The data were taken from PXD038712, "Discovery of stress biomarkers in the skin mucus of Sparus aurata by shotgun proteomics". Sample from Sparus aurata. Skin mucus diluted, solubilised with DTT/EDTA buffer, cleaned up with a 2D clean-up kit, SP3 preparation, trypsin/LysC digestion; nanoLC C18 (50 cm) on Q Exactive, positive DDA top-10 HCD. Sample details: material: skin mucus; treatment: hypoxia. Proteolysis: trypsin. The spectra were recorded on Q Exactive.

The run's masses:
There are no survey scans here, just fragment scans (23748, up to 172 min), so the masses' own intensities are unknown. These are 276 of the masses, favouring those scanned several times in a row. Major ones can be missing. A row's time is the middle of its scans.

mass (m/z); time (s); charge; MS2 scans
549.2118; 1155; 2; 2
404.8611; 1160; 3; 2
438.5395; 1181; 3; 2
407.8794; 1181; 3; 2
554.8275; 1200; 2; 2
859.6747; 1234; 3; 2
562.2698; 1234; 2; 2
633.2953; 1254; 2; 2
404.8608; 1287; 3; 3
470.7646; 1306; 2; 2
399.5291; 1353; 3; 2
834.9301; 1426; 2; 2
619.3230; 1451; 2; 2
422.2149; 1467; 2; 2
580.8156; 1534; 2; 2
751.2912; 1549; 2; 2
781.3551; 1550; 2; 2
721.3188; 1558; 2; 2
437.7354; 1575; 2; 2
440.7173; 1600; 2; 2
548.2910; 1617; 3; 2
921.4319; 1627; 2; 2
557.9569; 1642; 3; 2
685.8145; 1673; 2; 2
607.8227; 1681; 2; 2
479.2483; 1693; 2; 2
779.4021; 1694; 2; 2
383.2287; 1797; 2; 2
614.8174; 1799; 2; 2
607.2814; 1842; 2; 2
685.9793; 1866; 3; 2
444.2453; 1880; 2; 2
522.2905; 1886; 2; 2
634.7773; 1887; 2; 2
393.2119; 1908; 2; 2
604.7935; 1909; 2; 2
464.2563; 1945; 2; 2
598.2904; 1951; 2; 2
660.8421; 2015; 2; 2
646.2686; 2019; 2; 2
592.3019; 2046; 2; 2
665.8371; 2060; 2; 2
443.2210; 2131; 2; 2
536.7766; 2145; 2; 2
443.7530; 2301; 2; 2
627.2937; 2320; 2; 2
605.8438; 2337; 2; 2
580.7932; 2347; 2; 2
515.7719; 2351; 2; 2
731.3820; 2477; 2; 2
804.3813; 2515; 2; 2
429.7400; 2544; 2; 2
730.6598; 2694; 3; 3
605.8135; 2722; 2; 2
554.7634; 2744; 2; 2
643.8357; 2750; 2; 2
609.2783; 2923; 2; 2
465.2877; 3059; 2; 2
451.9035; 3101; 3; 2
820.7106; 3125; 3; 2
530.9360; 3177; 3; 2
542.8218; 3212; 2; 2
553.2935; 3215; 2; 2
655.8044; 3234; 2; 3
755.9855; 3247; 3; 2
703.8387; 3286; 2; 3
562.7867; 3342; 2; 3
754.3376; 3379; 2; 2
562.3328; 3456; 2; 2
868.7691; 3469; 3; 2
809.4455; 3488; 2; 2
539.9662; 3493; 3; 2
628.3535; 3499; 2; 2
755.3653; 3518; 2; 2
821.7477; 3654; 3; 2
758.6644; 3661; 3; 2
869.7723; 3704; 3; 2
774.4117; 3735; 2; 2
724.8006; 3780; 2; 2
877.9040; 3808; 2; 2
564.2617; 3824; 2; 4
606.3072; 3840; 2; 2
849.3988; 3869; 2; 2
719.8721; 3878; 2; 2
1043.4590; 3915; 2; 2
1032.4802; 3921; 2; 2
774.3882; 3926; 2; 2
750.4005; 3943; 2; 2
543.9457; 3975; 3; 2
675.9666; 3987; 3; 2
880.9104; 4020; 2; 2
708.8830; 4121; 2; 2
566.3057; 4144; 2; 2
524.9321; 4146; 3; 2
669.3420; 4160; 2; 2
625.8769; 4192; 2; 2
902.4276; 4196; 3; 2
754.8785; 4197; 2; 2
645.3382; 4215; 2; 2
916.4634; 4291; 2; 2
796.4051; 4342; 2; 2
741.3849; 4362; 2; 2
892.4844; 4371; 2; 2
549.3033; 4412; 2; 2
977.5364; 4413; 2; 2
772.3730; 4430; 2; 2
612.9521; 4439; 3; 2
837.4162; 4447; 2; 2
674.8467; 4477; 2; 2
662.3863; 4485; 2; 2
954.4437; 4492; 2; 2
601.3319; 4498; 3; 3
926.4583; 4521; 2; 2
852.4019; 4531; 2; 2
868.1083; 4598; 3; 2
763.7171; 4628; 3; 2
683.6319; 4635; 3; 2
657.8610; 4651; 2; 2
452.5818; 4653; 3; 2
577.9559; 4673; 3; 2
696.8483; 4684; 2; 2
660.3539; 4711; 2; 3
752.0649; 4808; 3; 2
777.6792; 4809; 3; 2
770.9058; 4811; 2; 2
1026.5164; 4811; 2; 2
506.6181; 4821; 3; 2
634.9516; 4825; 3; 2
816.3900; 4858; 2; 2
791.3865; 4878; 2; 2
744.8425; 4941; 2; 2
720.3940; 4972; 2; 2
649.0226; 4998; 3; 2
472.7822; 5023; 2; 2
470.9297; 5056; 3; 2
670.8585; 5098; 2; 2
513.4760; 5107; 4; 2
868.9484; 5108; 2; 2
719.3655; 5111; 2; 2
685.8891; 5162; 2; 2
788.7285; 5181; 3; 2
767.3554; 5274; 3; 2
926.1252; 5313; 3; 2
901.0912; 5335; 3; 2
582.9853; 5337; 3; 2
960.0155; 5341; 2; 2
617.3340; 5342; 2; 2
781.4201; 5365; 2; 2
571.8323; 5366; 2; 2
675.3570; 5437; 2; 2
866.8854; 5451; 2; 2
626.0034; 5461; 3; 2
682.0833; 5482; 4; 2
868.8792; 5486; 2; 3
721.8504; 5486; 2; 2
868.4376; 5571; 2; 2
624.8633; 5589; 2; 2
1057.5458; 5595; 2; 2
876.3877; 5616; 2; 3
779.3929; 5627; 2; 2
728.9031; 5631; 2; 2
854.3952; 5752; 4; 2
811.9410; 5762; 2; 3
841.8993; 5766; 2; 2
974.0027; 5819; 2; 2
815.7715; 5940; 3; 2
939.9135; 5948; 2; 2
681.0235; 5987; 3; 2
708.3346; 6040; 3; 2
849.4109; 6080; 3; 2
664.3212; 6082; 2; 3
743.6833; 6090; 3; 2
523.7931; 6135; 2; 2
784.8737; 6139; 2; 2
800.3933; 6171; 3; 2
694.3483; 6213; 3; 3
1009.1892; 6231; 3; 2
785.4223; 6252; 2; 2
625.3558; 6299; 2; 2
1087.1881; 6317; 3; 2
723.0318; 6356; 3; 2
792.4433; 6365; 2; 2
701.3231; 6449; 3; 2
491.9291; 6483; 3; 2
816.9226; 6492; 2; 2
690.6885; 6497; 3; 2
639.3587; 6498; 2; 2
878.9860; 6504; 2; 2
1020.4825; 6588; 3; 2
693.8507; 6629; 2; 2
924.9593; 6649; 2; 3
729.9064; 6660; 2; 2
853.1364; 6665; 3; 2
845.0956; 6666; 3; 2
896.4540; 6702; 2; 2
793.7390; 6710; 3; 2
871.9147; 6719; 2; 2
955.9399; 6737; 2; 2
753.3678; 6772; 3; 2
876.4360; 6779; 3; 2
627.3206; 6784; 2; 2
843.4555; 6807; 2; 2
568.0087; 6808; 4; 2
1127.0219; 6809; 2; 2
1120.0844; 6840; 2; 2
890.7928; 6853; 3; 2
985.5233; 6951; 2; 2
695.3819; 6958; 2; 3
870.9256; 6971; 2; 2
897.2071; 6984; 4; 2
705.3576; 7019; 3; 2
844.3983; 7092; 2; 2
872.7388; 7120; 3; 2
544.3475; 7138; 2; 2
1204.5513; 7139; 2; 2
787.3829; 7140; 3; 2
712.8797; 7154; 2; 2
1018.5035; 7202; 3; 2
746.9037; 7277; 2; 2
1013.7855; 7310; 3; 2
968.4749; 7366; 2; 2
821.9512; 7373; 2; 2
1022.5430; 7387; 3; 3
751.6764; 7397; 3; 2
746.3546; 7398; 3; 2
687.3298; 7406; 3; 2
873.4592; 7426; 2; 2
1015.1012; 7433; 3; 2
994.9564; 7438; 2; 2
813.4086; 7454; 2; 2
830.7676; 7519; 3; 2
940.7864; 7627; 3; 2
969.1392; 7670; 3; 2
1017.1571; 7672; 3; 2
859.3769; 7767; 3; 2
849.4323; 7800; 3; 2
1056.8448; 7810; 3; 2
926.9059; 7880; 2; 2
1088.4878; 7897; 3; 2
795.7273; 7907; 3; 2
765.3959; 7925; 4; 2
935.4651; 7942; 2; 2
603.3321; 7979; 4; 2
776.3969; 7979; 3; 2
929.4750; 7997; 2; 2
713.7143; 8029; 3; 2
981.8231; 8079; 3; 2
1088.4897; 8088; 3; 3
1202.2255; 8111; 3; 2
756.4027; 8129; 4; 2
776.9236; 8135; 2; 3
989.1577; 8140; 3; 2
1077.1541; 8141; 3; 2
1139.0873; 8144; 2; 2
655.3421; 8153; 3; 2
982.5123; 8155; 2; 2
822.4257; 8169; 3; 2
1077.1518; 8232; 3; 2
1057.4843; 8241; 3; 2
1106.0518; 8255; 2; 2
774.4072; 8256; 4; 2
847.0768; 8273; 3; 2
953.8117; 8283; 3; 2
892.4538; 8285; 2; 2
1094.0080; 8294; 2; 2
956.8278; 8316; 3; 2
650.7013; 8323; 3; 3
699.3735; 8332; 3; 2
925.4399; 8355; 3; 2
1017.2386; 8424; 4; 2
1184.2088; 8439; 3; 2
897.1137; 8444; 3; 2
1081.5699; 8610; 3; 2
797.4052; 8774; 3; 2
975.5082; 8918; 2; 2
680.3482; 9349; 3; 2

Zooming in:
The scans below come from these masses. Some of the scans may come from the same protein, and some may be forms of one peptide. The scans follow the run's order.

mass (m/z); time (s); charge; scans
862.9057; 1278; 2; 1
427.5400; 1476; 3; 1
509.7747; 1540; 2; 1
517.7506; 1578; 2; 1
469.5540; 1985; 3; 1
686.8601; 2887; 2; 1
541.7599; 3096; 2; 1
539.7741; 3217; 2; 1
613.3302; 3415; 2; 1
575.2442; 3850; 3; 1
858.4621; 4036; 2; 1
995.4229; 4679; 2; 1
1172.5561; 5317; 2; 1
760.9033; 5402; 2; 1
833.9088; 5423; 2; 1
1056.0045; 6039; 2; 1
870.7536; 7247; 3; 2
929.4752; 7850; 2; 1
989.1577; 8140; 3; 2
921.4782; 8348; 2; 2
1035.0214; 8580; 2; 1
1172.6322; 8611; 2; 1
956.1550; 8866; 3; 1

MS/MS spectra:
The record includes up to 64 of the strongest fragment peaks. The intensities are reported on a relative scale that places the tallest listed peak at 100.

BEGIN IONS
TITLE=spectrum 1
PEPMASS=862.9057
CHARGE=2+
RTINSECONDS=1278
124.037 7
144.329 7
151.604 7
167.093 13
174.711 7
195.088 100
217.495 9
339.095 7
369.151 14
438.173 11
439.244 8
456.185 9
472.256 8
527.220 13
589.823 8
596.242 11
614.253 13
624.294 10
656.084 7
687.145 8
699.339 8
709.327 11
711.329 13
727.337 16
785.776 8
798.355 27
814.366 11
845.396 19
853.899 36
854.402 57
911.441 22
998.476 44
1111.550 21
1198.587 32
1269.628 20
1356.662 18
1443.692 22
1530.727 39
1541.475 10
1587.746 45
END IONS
Ion assignments: internal HGSS (369.151); y6 (624.294); b8-17 (709.327); y7 (711.329); y8 (798.355); p-17(2+) (853.899); p-17(2+) iso1 (854.402); y9 (911.441); y10 (998.476)
Interpretation: AKHGSSSASLSSSSSTSR via the M+1 peak
Match confidence: very likely
Other contenders: n/a

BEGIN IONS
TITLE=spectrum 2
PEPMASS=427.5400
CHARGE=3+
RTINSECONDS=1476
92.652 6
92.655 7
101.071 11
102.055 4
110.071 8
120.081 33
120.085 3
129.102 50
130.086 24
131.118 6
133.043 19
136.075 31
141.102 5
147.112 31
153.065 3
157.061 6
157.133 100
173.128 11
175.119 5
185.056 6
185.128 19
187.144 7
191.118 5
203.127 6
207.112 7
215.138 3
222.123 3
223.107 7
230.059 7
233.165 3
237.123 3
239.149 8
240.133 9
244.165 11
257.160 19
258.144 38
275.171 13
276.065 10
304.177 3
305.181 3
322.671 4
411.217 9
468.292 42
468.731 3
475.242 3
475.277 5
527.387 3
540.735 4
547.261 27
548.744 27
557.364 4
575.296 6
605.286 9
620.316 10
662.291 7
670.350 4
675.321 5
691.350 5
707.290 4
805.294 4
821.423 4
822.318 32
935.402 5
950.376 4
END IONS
Ion assignments: imm Q (101.071); imm F (120.081); y1-18 (129.102); y1-17 (130.086); imm C(cam) (133.043); y1 (147.112); a2 (157.133); b2 (185.128); y2-18 (257.160); y2-17 (258.144); y2 (275.171); y6(2+) (411.217); y7(2+) (468.731); internal DFRQ (547.261); y8(2+) (548.744); y9(2+) (605.286); y6 (821.423)
Interpretation: ALC[Carbamidomethyl]DFRQDQK
Match confidence: near certain
Other contenders: n/a

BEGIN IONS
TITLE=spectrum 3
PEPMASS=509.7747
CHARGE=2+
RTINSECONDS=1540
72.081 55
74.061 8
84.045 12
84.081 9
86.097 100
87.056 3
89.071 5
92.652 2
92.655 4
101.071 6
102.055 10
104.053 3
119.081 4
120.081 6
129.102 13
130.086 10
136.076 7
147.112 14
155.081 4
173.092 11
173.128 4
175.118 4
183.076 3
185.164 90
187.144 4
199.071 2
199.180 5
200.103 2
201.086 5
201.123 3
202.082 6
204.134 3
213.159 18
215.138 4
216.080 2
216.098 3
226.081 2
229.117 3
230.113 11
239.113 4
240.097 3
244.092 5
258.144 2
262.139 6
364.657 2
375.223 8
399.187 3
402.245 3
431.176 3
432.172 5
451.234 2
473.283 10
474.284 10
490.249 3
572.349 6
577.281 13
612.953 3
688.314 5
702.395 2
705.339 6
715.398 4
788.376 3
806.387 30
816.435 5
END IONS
Ion assignments: imm V (72.081); imm T (74.061); imm Q-17 (84.045); imm K-17 (84.081); imm L/I (86.097); imm Q (101.071); y1-18 (129.102); y1-17 (130.086); y1 (147.112); a2 (185.164); internal IT-28 (187.144); internal DL-28 (201.123); b2 (213.159); internal IT (215.138); internal QS (216.098); internal DL (229.117); internal TQ (230.113); y2 (262.139); y3 (375.223); internal SDLD (431.176); internal TQSD (432.172); y8-18(2+) (451.234); y4 (490.249); y5 (577.281); y6-17 (688.314); y6 (705.339); y7-18 (788.376); y7 (806.387)
Interpretation: VITQSDLDK
Match confidence: near certain
Other contenders: n/a

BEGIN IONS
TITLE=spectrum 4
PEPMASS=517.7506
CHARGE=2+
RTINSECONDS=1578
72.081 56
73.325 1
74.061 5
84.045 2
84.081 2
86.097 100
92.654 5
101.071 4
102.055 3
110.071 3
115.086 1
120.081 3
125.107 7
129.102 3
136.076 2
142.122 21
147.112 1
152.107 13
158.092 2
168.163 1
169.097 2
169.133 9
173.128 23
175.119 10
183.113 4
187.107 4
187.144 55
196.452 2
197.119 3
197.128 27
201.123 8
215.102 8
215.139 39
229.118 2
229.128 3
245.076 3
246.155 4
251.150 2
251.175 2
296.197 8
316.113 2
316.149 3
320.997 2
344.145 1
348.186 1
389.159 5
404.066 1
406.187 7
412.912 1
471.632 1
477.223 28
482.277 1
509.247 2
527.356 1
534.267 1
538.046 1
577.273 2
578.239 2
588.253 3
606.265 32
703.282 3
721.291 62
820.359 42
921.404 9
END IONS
Ion assignments: imm V (72.081); imm T (74.061); imm E-18 (84.045); imm L/I (86.097); imm E (102.055); y1-17 (158.092); internal TV-28 (173.128); y1 (175.119); internal TV-18 (183.113); internal VD-28 (187.107); a2 (187.144); b2-18 (197.128); internal TV (201.123); internal VD (215.102); b2 (215.139); y2-17 (229.128); internal DE (245.076); y2 (246.155); b3-18 (296.197); internal DEA (316.113); internal TVD (316.149); internal VDE (344.145); y3-17 (389.159); y3 (406.187); y4 (477.223); y5-18 (588.253); y5 (606.265); y6-18 (703.282); y6 (721.291); y7 (820.359); y8 (921.404)
Interpretation: LTVDEAC[Carbamidomethyl]AR
Match confidence: near certain
Other contenders: n/a

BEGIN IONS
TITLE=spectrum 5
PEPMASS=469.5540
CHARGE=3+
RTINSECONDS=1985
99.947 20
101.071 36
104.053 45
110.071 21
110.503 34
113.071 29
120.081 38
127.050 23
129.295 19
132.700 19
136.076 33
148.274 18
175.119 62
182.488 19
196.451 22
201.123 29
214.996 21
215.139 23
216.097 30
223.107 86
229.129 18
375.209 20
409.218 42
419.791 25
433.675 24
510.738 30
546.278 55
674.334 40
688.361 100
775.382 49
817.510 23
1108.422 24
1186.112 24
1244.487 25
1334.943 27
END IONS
Ion assignments: imm Q (101.071); imm M (104.053); imm H (110.071); imm Y (136.076); y1 (175.119); internal TGG (216.097); y2-17 (229.129); y3 (409.218); y9(2+) (510.738); y4 (546.278); y5 (674.334); y6 (775.382)
Interpretation: GDLTGGMTQHYAR
Match confidence: near certain
Other contenders: n/a

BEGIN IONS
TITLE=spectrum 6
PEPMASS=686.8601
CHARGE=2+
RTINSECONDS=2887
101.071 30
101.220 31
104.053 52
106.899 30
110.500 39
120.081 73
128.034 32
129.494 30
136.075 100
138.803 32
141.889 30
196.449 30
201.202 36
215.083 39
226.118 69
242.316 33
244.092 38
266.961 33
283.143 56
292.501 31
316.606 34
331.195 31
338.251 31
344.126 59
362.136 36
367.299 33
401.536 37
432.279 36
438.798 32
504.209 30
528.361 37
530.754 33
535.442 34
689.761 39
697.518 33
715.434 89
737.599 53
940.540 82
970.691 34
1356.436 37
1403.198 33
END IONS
Ion assignments: imm Q (101.071); imm M (104.053); b2-18 (215.083); b3-18 (344.126); b3 (362.136); y4 (432.279); y7 (715.434); y9 (940.540)
Interpretation: MTEAPQPSVTALK
Match confidence: very likely
Other contenders: n/a

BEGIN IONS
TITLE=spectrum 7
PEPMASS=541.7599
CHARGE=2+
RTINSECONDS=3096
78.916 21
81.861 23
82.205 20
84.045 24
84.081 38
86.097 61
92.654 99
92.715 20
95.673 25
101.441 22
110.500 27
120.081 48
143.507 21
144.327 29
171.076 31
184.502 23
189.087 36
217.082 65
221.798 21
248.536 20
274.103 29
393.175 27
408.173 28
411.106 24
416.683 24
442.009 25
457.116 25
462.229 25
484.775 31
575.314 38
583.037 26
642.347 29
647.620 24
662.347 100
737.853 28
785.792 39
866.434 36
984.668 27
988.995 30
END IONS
Ion assignments: imm E-18 (84.045); imm L/I (86.097); imm F (120.081); a2 (189.087); b2 (217.082); b3 (274.103); y4 (462.229); y5 (575.314); y6 (662.347); y8 (866.434)
Interpretation: TDGFSLETGR
Match confidence: near certain
Other contenders: n/a

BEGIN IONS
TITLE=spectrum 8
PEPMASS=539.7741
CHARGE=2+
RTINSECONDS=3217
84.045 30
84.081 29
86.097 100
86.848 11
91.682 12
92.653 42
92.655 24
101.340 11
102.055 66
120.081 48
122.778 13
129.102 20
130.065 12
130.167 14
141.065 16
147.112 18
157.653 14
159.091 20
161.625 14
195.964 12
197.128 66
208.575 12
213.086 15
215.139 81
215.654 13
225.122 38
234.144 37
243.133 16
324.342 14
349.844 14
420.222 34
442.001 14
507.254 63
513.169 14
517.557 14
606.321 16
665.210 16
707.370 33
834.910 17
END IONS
Ion assignments: imm E-18 (84.045); imm K-17 (84.081); imm L/I (86.097); a1 (102.055); y1-18 (129.102); y1 (147.112); imm W (159.091); a2 (215.139); b2-18 (225.122); y2 (234.144); b2 (243.133); y3 (420.222); y4 (507.254); y5 (606.321); y6 (707.370)
Interpretation: ELETVSWSK
Match confidence: near certain
Other contenders: n/a

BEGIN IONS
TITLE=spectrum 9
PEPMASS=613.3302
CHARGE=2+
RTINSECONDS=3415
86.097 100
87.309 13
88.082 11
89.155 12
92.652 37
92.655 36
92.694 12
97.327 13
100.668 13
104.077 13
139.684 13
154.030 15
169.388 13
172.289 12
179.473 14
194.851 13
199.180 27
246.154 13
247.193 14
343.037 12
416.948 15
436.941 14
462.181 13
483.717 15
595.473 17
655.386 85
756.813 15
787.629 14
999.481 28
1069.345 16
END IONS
Ion assignments: imm L/I (86.097); a2 (199.180); y2 (246.154); y7 (655.386); y10 (999.481)
Interpretation: ILDNDPAAGLAR
Match confidence: very likely
Other contenders: n/a

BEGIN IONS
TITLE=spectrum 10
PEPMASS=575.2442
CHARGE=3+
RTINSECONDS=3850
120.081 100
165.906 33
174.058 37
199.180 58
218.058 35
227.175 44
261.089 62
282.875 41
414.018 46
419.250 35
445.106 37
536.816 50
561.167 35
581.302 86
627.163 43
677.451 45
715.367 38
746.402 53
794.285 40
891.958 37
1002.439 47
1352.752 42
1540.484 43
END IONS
Ion assignments: imm F (120.081); b2 (218.058); y5 (581.302); y8 (1002.439)
Interpretation: GC[Carbamidomethyl]LFEDNC[Carbamidomethyl]FPAEHK
Match confidence: toss-up
Other contenders: n/a

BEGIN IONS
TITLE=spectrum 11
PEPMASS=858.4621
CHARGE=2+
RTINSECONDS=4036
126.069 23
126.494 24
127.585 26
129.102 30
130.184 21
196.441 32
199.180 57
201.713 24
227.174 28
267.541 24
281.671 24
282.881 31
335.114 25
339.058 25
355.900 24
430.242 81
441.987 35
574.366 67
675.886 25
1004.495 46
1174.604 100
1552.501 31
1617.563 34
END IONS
Ion assignments: y1-18 (129.102); a2 (199.180); b2 (227.174); y5 (574.366); y9 (1004.495); y11 (1174.604)
Interpretation: ILESVGIEADDTRLGK
Match confidence: very likely
Other contenders: n/a

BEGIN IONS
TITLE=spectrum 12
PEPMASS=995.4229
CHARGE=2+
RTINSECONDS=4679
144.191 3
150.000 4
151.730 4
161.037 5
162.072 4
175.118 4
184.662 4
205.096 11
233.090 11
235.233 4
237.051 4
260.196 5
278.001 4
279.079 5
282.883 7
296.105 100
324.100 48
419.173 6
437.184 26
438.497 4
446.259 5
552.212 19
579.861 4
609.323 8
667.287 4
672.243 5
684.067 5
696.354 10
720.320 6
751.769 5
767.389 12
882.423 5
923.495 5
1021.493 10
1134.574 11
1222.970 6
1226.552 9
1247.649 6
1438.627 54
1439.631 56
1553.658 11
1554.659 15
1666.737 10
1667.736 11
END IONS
Ion assignments: y2 (260.196); a2 (296.105); b2 (324.100); b3-18 (419.173); b3 (437.184); y4 (446.259); b4 (552.212); y5 (609.323); internal PDTEND (672.243); y6 (696.354); y7 (767.389); y8 (882.423); y11 (1226.552); y13 (1438.627); y13 iso1 (1439.631); y14 (1553.658); y14 iso1 (1554.659); y15 (1666.737); y15 iso1 (1667.736)
Interpretation: C[Carbamidomethyl]YLDPDTENDASYGELK
Match confidence: near certain
Other contenders: n/a

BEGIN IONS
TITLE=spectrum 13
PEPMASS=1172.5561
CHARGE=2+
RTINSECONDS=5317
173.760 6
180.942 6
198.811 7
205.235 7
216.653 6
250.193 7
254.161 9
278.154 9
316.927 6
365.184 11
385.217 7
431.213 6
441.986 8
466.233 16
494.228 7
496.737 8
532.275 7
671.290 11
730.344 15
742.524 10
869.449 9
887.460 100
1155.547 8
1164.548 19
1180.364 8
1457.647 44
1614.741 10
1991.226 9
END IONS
Ion assignments: b2 (254.161); y2 (278.154); y3 (365.184); y4 (466.233); y6 (730.344); b7-18 (869.449); b7 (887.460); y13 (1457.647)
Interpretation: RPELYLDPESEEGVTYTSMK
Match confidence: very likely
Other contenders: n/a

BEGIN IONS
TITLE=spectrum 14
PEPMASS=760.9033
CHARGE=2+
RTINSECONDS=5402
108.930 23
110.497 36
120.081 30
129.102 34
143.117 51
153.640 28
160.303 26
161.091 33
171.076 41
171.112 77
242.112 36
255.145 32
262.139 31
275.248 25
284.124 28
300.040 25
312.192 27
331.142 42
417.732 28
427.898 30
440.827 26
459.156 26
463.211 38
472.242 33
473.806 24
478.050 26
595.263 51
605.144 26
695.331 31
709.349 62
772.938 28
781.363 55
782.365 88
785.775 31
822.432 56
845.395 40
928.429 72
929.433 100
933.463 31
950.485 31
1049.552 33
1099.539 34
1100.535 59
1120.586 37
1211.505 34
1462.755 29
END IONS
Ion assignments: imm F (120.081); y1-18 (129.102); a2 (143.117); b2 (171.112); y2 (262.139); y4 (463.211); b5 (472.242); y6 (709.349); y7 (822.432); y8-17 (933.463); y8 (950.485); y9 (1049.552); y10 (1120.586)
Interpretation: VAETAVQLFVSNDK
Match confidence: near certain
Other contenders: n/a

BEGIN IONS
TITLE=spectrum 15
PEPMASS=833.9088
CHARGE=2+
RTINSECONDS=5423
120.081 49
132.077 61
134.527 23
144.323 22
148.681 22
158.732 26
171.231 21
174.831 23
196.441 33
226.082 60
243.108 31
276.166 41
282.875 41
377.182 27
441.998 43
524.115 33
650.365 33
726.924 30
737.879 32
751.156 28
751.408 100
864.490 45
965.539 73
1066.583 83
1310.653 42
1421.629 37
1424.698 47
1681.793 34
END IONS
Ion assignments: imm F (120.081); b2-17 (226.082); b2 (243.108); y2 (276.166); y5 (650.365); y6 (751.408); y7 (864.490); y8 (965.539); y9 (1066.583); y11 (1310.653); y12 (1424.698)
Interpretation: NQNDETTLTNFITR
Match confidence: near certain
Other contenders: n/a

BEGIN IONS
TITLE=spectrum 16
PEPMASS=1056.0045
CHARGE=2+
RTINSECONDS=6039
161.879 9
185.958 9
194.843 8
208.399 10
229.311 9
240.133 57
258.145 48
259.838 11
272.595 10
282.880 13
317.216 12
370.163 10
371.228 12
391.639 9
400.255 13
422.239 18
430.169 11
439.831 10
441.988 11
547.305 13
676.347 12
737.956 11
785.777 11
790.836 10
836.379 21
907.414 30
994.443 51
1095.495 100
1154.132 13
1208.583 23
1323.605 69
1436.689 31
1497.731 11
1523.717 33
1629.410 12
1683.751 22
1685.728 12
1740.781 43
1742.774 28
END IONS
Ion assignments: b3-18 (240.133); b3 (258.145); y3 (317.216); b4 (371.228); y5 (547.305); y6 (676.347); y7 (836.379); y8 (907.414); y9 (994.443); y10 (1095.495); y11 (1208.583); y12 (1323.605); y13 (1436.689); y14 (1523.717); y15 (1683.751); y16 (1740.781)
Interpretation: GSLLGC[Carbamidomethyl]SIDITSAC[Carbamidomethyl]ETEAVK
Match confidence: near certain
Other contenders: n/a

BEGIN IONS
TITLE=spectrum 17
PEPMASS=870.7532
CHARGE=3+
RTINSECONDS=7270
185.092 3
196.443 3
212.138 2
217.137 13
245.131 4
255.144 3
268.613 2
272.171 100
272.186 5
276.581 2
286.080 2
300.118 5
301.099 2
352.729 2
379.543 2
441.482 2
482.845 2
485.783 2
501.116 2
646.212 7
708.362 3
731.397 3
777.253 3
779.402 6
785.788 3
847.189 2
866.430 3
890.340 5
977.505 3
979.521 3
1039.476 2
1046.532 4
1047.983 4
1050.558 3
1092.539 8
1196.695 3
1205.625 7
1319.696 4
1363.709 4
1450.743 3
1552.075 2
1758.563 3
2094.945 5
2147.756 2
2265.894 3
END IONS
Ion assignments: internal PS (185.092); a2 (217.137); b2 (245.131); y2-17 (255.144); y2 (272.171); internal PSD (300.118); internal PSDC[Carbamidomethyl]AD (646.212); b8 (890.340); y9 (979.521); y10 (1050.558); y13 (1363.709)
Interpretation: IMPSDC[Carbamidomethyl]ADMLLNAQAATGHIIDPR
Match confidence: very likely
Other contenders: n/a

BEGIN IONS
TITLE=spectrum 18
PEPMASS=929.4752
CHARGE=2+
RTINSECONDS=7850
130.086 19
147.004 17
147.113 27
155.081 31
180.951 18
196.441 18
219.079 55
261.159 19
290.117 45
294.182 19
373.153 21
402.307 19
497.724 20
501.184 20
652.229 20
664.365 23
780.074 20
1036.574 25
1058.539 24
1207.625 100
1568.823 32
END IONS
Ion assignments: y1-17 (130.086); y1 (147.113); b2-64 (155.081); b2 (219.079); internal FI (261.159); b3 (290.117); y2 (294.182); b4-18 (373.153); y5 (664.365); y9 (1036.574); y11 (1207.625); y14 (1568.823)
Interpretation: M[Oxidation]AATFIGNSTAIQELFK
Match confidence: very likely
Other contenders: n/a

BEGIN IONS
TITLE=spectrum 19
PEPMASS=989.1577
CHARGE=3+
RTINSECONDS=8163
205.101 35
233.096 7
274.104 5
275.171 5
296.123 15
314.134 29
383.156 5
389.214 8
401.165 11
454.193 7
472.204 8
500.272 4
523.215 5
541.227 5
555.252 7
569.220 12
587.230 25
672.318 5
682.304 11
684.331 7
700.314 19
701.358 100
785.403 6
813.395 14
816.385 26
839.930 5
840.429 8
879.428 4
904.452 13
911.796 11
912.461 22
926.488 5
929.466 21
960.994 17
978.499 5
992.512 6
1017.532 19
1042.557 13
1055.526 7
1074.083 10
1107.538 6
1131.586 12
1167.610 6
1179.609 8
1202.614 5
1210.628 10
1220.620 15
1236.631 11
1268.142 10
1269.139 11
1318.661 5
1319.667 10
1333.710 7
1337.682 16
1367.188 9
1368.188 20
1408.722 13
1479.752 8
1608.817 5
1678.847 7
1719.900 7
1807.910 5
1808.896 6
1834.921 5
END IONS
Ion assignments: a2 (205.101); b2 (233.096); internal DSA (274.104); y2 (275.171); internal PTD-18 (296.123); internal PTD (314.134); y3 (389.214); internal PTDS (401.165); internal PTDSA (472.204); internal PTNNQ (555.252); internal PTDSAD (587.230); y6-17 (684.331); y6 (701.358); y7 (816.385); y16(2+) (839.930); y16(2+) iso1 (840.429); y17(2+) (904.452); y26(3+) (911.796); y8 (929.466); y18(2+) (960.994); y19(2+) (1017.532); y9 (1042.557); y20(2+) (1074.083); y21(2+) (1131.586); y10 (1179.609); y23(2+) (1210.628); y11 (1236.631); y24(2+) (1268.142); y25(2+) (1318.661); y12-18 (1319.667); y12 (1337.682); y26(2+) (1367.188); y13 (1408.722); y14 (1479.752); y16 (1678.847); y17 (1807.910)
Interpretation: TMPTDSADLLLEAQAATGHIIDPTNNQK
Match confidence: near certain
Other contenders: n/a

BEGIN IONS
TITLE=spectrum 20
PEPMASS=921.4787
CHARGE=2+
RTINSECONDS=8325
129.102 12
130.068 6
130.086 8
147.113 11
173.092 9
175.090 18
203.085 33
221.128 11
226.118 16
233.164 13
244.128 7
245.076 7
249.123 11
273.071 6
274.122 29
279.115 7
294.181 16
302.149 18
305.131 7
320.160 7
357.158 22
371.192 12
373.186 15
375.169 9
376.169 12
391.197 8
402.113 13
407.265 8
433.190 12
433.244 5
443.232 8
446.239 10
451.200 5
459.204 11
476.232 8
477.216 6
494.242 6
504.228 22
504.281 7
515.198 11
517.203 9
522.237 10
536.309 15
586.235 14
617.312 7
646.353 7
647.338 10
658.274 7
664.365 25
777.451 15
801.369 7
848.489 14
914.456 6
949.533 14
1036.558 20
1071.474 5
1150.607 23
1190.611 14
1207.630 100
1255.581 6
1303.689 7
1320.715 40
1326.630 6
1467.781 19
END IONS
Compared with scan 18, this peptide measures about 15.99 Da lighter. Recurring here: that scan's y1, y2, y5, y9 and y11. Shifted by that mass: scan 18's b2 to 203.085, b3 to 274.122.
Ion assignments: y1-18 (129.102); y1-17 (130.086); y1 (147.113); internal AT (173.092); a2 (175.090); b2 (203.085); internal TF-28 (221.128); internal AAT-18 (226.118); internal AAT (244.128); internal TF (249.123); b3 (274.122); y2 (294.181); internal ATF-18 (302.149); internal ATF (320.160); b4-18 (357.158); internal IQE (371.192); b4 (375.169); internal AATF (391.197); y3 (407.265); internal ATFI (433.244); a5 (494.242); b5-18 (504.228); b5 (522.237); y4 (536.309); b6-18 (617.312); y5-18 (646.353); y5-17 (647.338); y5 (664.365); y6 (777.451); y7 (848.489); y8 (949.533); y9 (1036.558); y10 (1150.607); y11-17 (1190.611); y11 (1207.630); y12-17 (1303.689); y12 (1320.715); y13 (1467.781)
Interpretation: MAATFIGNSTAIQELFK
Match confidence: near certain
Other contenders: n/a

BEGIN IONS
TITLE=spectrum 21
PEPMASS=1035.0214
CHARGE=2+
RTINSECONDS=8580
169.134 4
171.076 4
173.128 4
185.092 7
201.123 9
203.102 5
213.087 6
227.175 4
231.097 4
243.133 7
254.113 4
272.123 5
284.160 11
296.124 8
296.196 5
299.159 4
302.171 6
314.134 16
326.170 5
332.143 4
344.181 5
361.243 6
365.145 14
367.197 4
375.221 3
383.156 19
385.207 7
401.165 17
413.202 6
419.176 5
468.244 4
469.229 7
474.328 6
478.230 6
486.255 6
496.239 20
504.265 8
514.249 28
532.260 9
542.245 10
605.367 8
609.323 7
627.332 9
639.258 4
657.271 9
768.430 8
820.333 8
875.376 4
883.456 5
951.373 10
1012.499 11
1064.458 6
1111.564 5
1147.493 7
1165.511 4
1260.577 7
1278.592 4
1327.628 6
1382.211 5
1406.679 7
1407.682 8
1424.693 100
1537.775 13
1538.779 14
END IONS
Ion assignments: internal SL-28 (173.128); internal PS (185.092); internal SL (201.123); a2 (203.102); b2-18 (213.087); internal LL (227.175); b2 (231.097); internal TSL-18 (284.160); internal TSL (302.171); b3-18 (314.134); b3 (332.143); y3 (361.243); b4-18 (401.165); internal PSEV (413.202); b4 (419.176); y4 (474.328); a5 (504.265); b5-18 (514.249); b5 (532.260); internal PSEVE (542.245); y5 (605.367); b6-18 (627.332); internal PSEVED (657.271); y6 (768.430); y7 (883.456); y8 (1012.499); y9 (1111.564); y12-18 (1406.679); y12-18 iso1 (1407.682); y12 (1424.693); y13 (1537.775); y13 iso1 (1538.779)
Interpretation: ETTSLLPSEVEDYMLTLK
Match confidence: near certain
Other contenders: n/a

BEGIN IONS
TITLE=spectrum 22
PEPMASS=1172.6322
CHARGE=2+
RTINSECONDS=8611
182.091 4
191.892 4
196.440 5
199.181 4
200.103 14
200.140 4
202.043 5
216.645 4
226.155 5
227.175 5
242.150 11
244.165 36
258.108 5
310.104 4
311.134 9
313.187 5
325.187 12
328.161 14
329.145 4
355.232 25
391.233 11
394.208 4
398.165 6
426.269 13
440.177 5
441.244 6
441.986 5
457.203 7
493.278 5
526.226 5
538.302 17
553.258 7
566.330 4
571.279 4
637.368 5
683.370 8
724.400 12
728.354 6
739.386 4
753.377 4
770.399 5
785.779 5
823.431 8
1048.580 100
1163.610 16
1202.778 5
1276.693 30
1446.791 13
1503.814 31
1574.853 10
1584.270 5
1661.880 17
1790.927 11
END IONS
Ion assignments: a2 (199.181); internal QA (200.103); y2-18 (226.155); b2 (227.175); internal LQ (242.150); y2 (244.165); internal QE (258.108); internal AQE-18 (311.134); internal LQA (313.187); internal PNL (325.187); internal QAQ (328.161); internal AQE (329.145); b3 (355.232); y3 (391.233); b4 (426.269); internal LQAQ (441.244); internal QAQE (457.203); y4 (538.302); y5 (637.368); b6 (683.370); y6 (724.400); b7-17 (753.377); b7 (770.399); b8-18 (823.431); y9 (1048.580); y10 (1163.610); y11 (1276.693); y13 (1446.791); y14 (1503.814); y15 (1574.853); y16 (1661.880); y17 (1790.927)
Interpretation: LLQAQESAGGILDPNLSVFFPK
Match confidence: near certain
Other contenders: n/a

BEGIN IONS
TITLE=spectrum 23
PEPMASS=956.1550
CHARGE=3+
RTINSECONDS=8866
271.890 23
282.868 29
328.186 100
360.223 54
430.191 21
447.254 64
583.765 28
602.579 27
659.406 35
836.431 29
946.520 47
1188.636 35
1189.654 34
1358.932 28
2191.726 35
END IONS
Ion assignments: b3 (328.186); y3 (360.223); y4 (447.254); y6 (659.406); y9 (946.520); y11 (1188.636)
Interpretation: LVDISYGGENGFNQAIELSAEVLSNVK
Match confidence: toss-up
Other contenders: n/a

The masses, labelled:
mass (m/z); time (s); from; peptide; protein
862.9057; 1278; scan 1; AKHGSSSASLSSSSSTSR via the M+1 peak; Desmoplakin b (A0A671W225)
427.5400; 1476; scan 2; ALC[Carbamidomethyl]DFRQDQK; Desmoplakin b (A0A671W225)
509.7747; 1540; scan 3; VITQSDLDK; Desmoplakin b (A0A671W225)
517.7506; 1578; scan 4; LTVDEAC[Carbamidomethyl]AR; Desmoplakin b (A0A671W225)
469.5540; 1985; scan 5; GDLTGGMTQHYAR; Desmoplakin b (A0A671W225)
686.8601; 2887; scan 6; MTEAPQPSVTALK; ESYT1
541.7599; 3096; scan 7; TDGFSLETGR; calpain-2 (A0A671YNN8)
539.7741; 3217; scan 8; ELETVSWSK; Desmoplakin b (A0A671W225)
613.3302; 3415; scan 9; ILDNDPAAGLAR; GSS
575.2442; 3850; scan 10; GC[Carbamidomethyl]LFEDNC[Carbamidomethyl]FPAEHK (uncertain); calpain-2 (A0A671YNN8), if the peptide is right
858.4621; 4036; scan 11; ILESVGIEADDTRLGK; Large ribosomal subunit protein P2 (A0A671TSZ7)
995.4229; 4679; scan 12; C[Carbamidomethyl]YLDPDTENDASYGELK; Desmoplakin b (A0A671W225)
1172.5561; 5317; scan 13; RPELYLDPESEEGVTYTSMK; Desmoplakin b (A0A671W225)
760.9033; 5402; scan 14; VAETAVQLFVSNDK; ETF1
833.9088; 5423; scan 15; NQNDETTLTNFITR; Uncharacterized LOC115582431 (A0A671USS1)
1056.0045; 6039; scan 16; GSLLGC[Carbamidomethyl]SIDITSAC[Carbamidomethyl]ETEAVK; calpain-2 (A0A671YNN8)
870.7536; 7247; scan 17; IMPSDC[Carbamidomethyl]ADMLLNAQAATGHIIDPR; Desmoplakin b (A0A671W225)
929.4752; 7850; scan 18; M[Oxidation]AATFIGNSTAIQELFK; Tubulin beta chain (A0A671YHJ9)
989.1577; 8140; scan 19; TMPTDSADLLLEAQAATGHIIDPTNNQK; Desmoplakin b (A0A671W225)
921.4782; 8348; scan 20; MAATFIGNSTAIQELFK; Tubulin beta chain (A0A671YHJ9)
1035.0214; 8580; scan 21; ETTSLLPSEVEDYMLTLK; Desmoplakin b (A0A671W225)
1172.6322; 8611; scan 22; LLQAQESAGGILDPNLSVFFPK; Desmoplakin b (A0A671W225)
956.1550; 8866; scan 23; LVDISYGGENGFNQAIELSAEVLSNVK (uncertain); ETF1, if the peptide is right

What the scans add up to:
- Scans 1, 2, 3, 4, 5, 8, 12, 13, 17, 19, 21 and 22: 12 peptides of Desmoplakin b (LOC115591463, A0A671W225). These scans cover residues 20-32, 491-500, 890-907, 1244-1252, 1655-1674, 2744-2780, 2829-2850, 3116-3132, 3716-3739, 4211-4219 and 4238-4255 of its 4676 residues.
- Scans 7 and 16: 2 peptides of calpain-2 (LOC115597148, A0A671YNN8). These scans cover residues 235-254 and 569-578 of its 700 residues. Scan 10 may belong here too.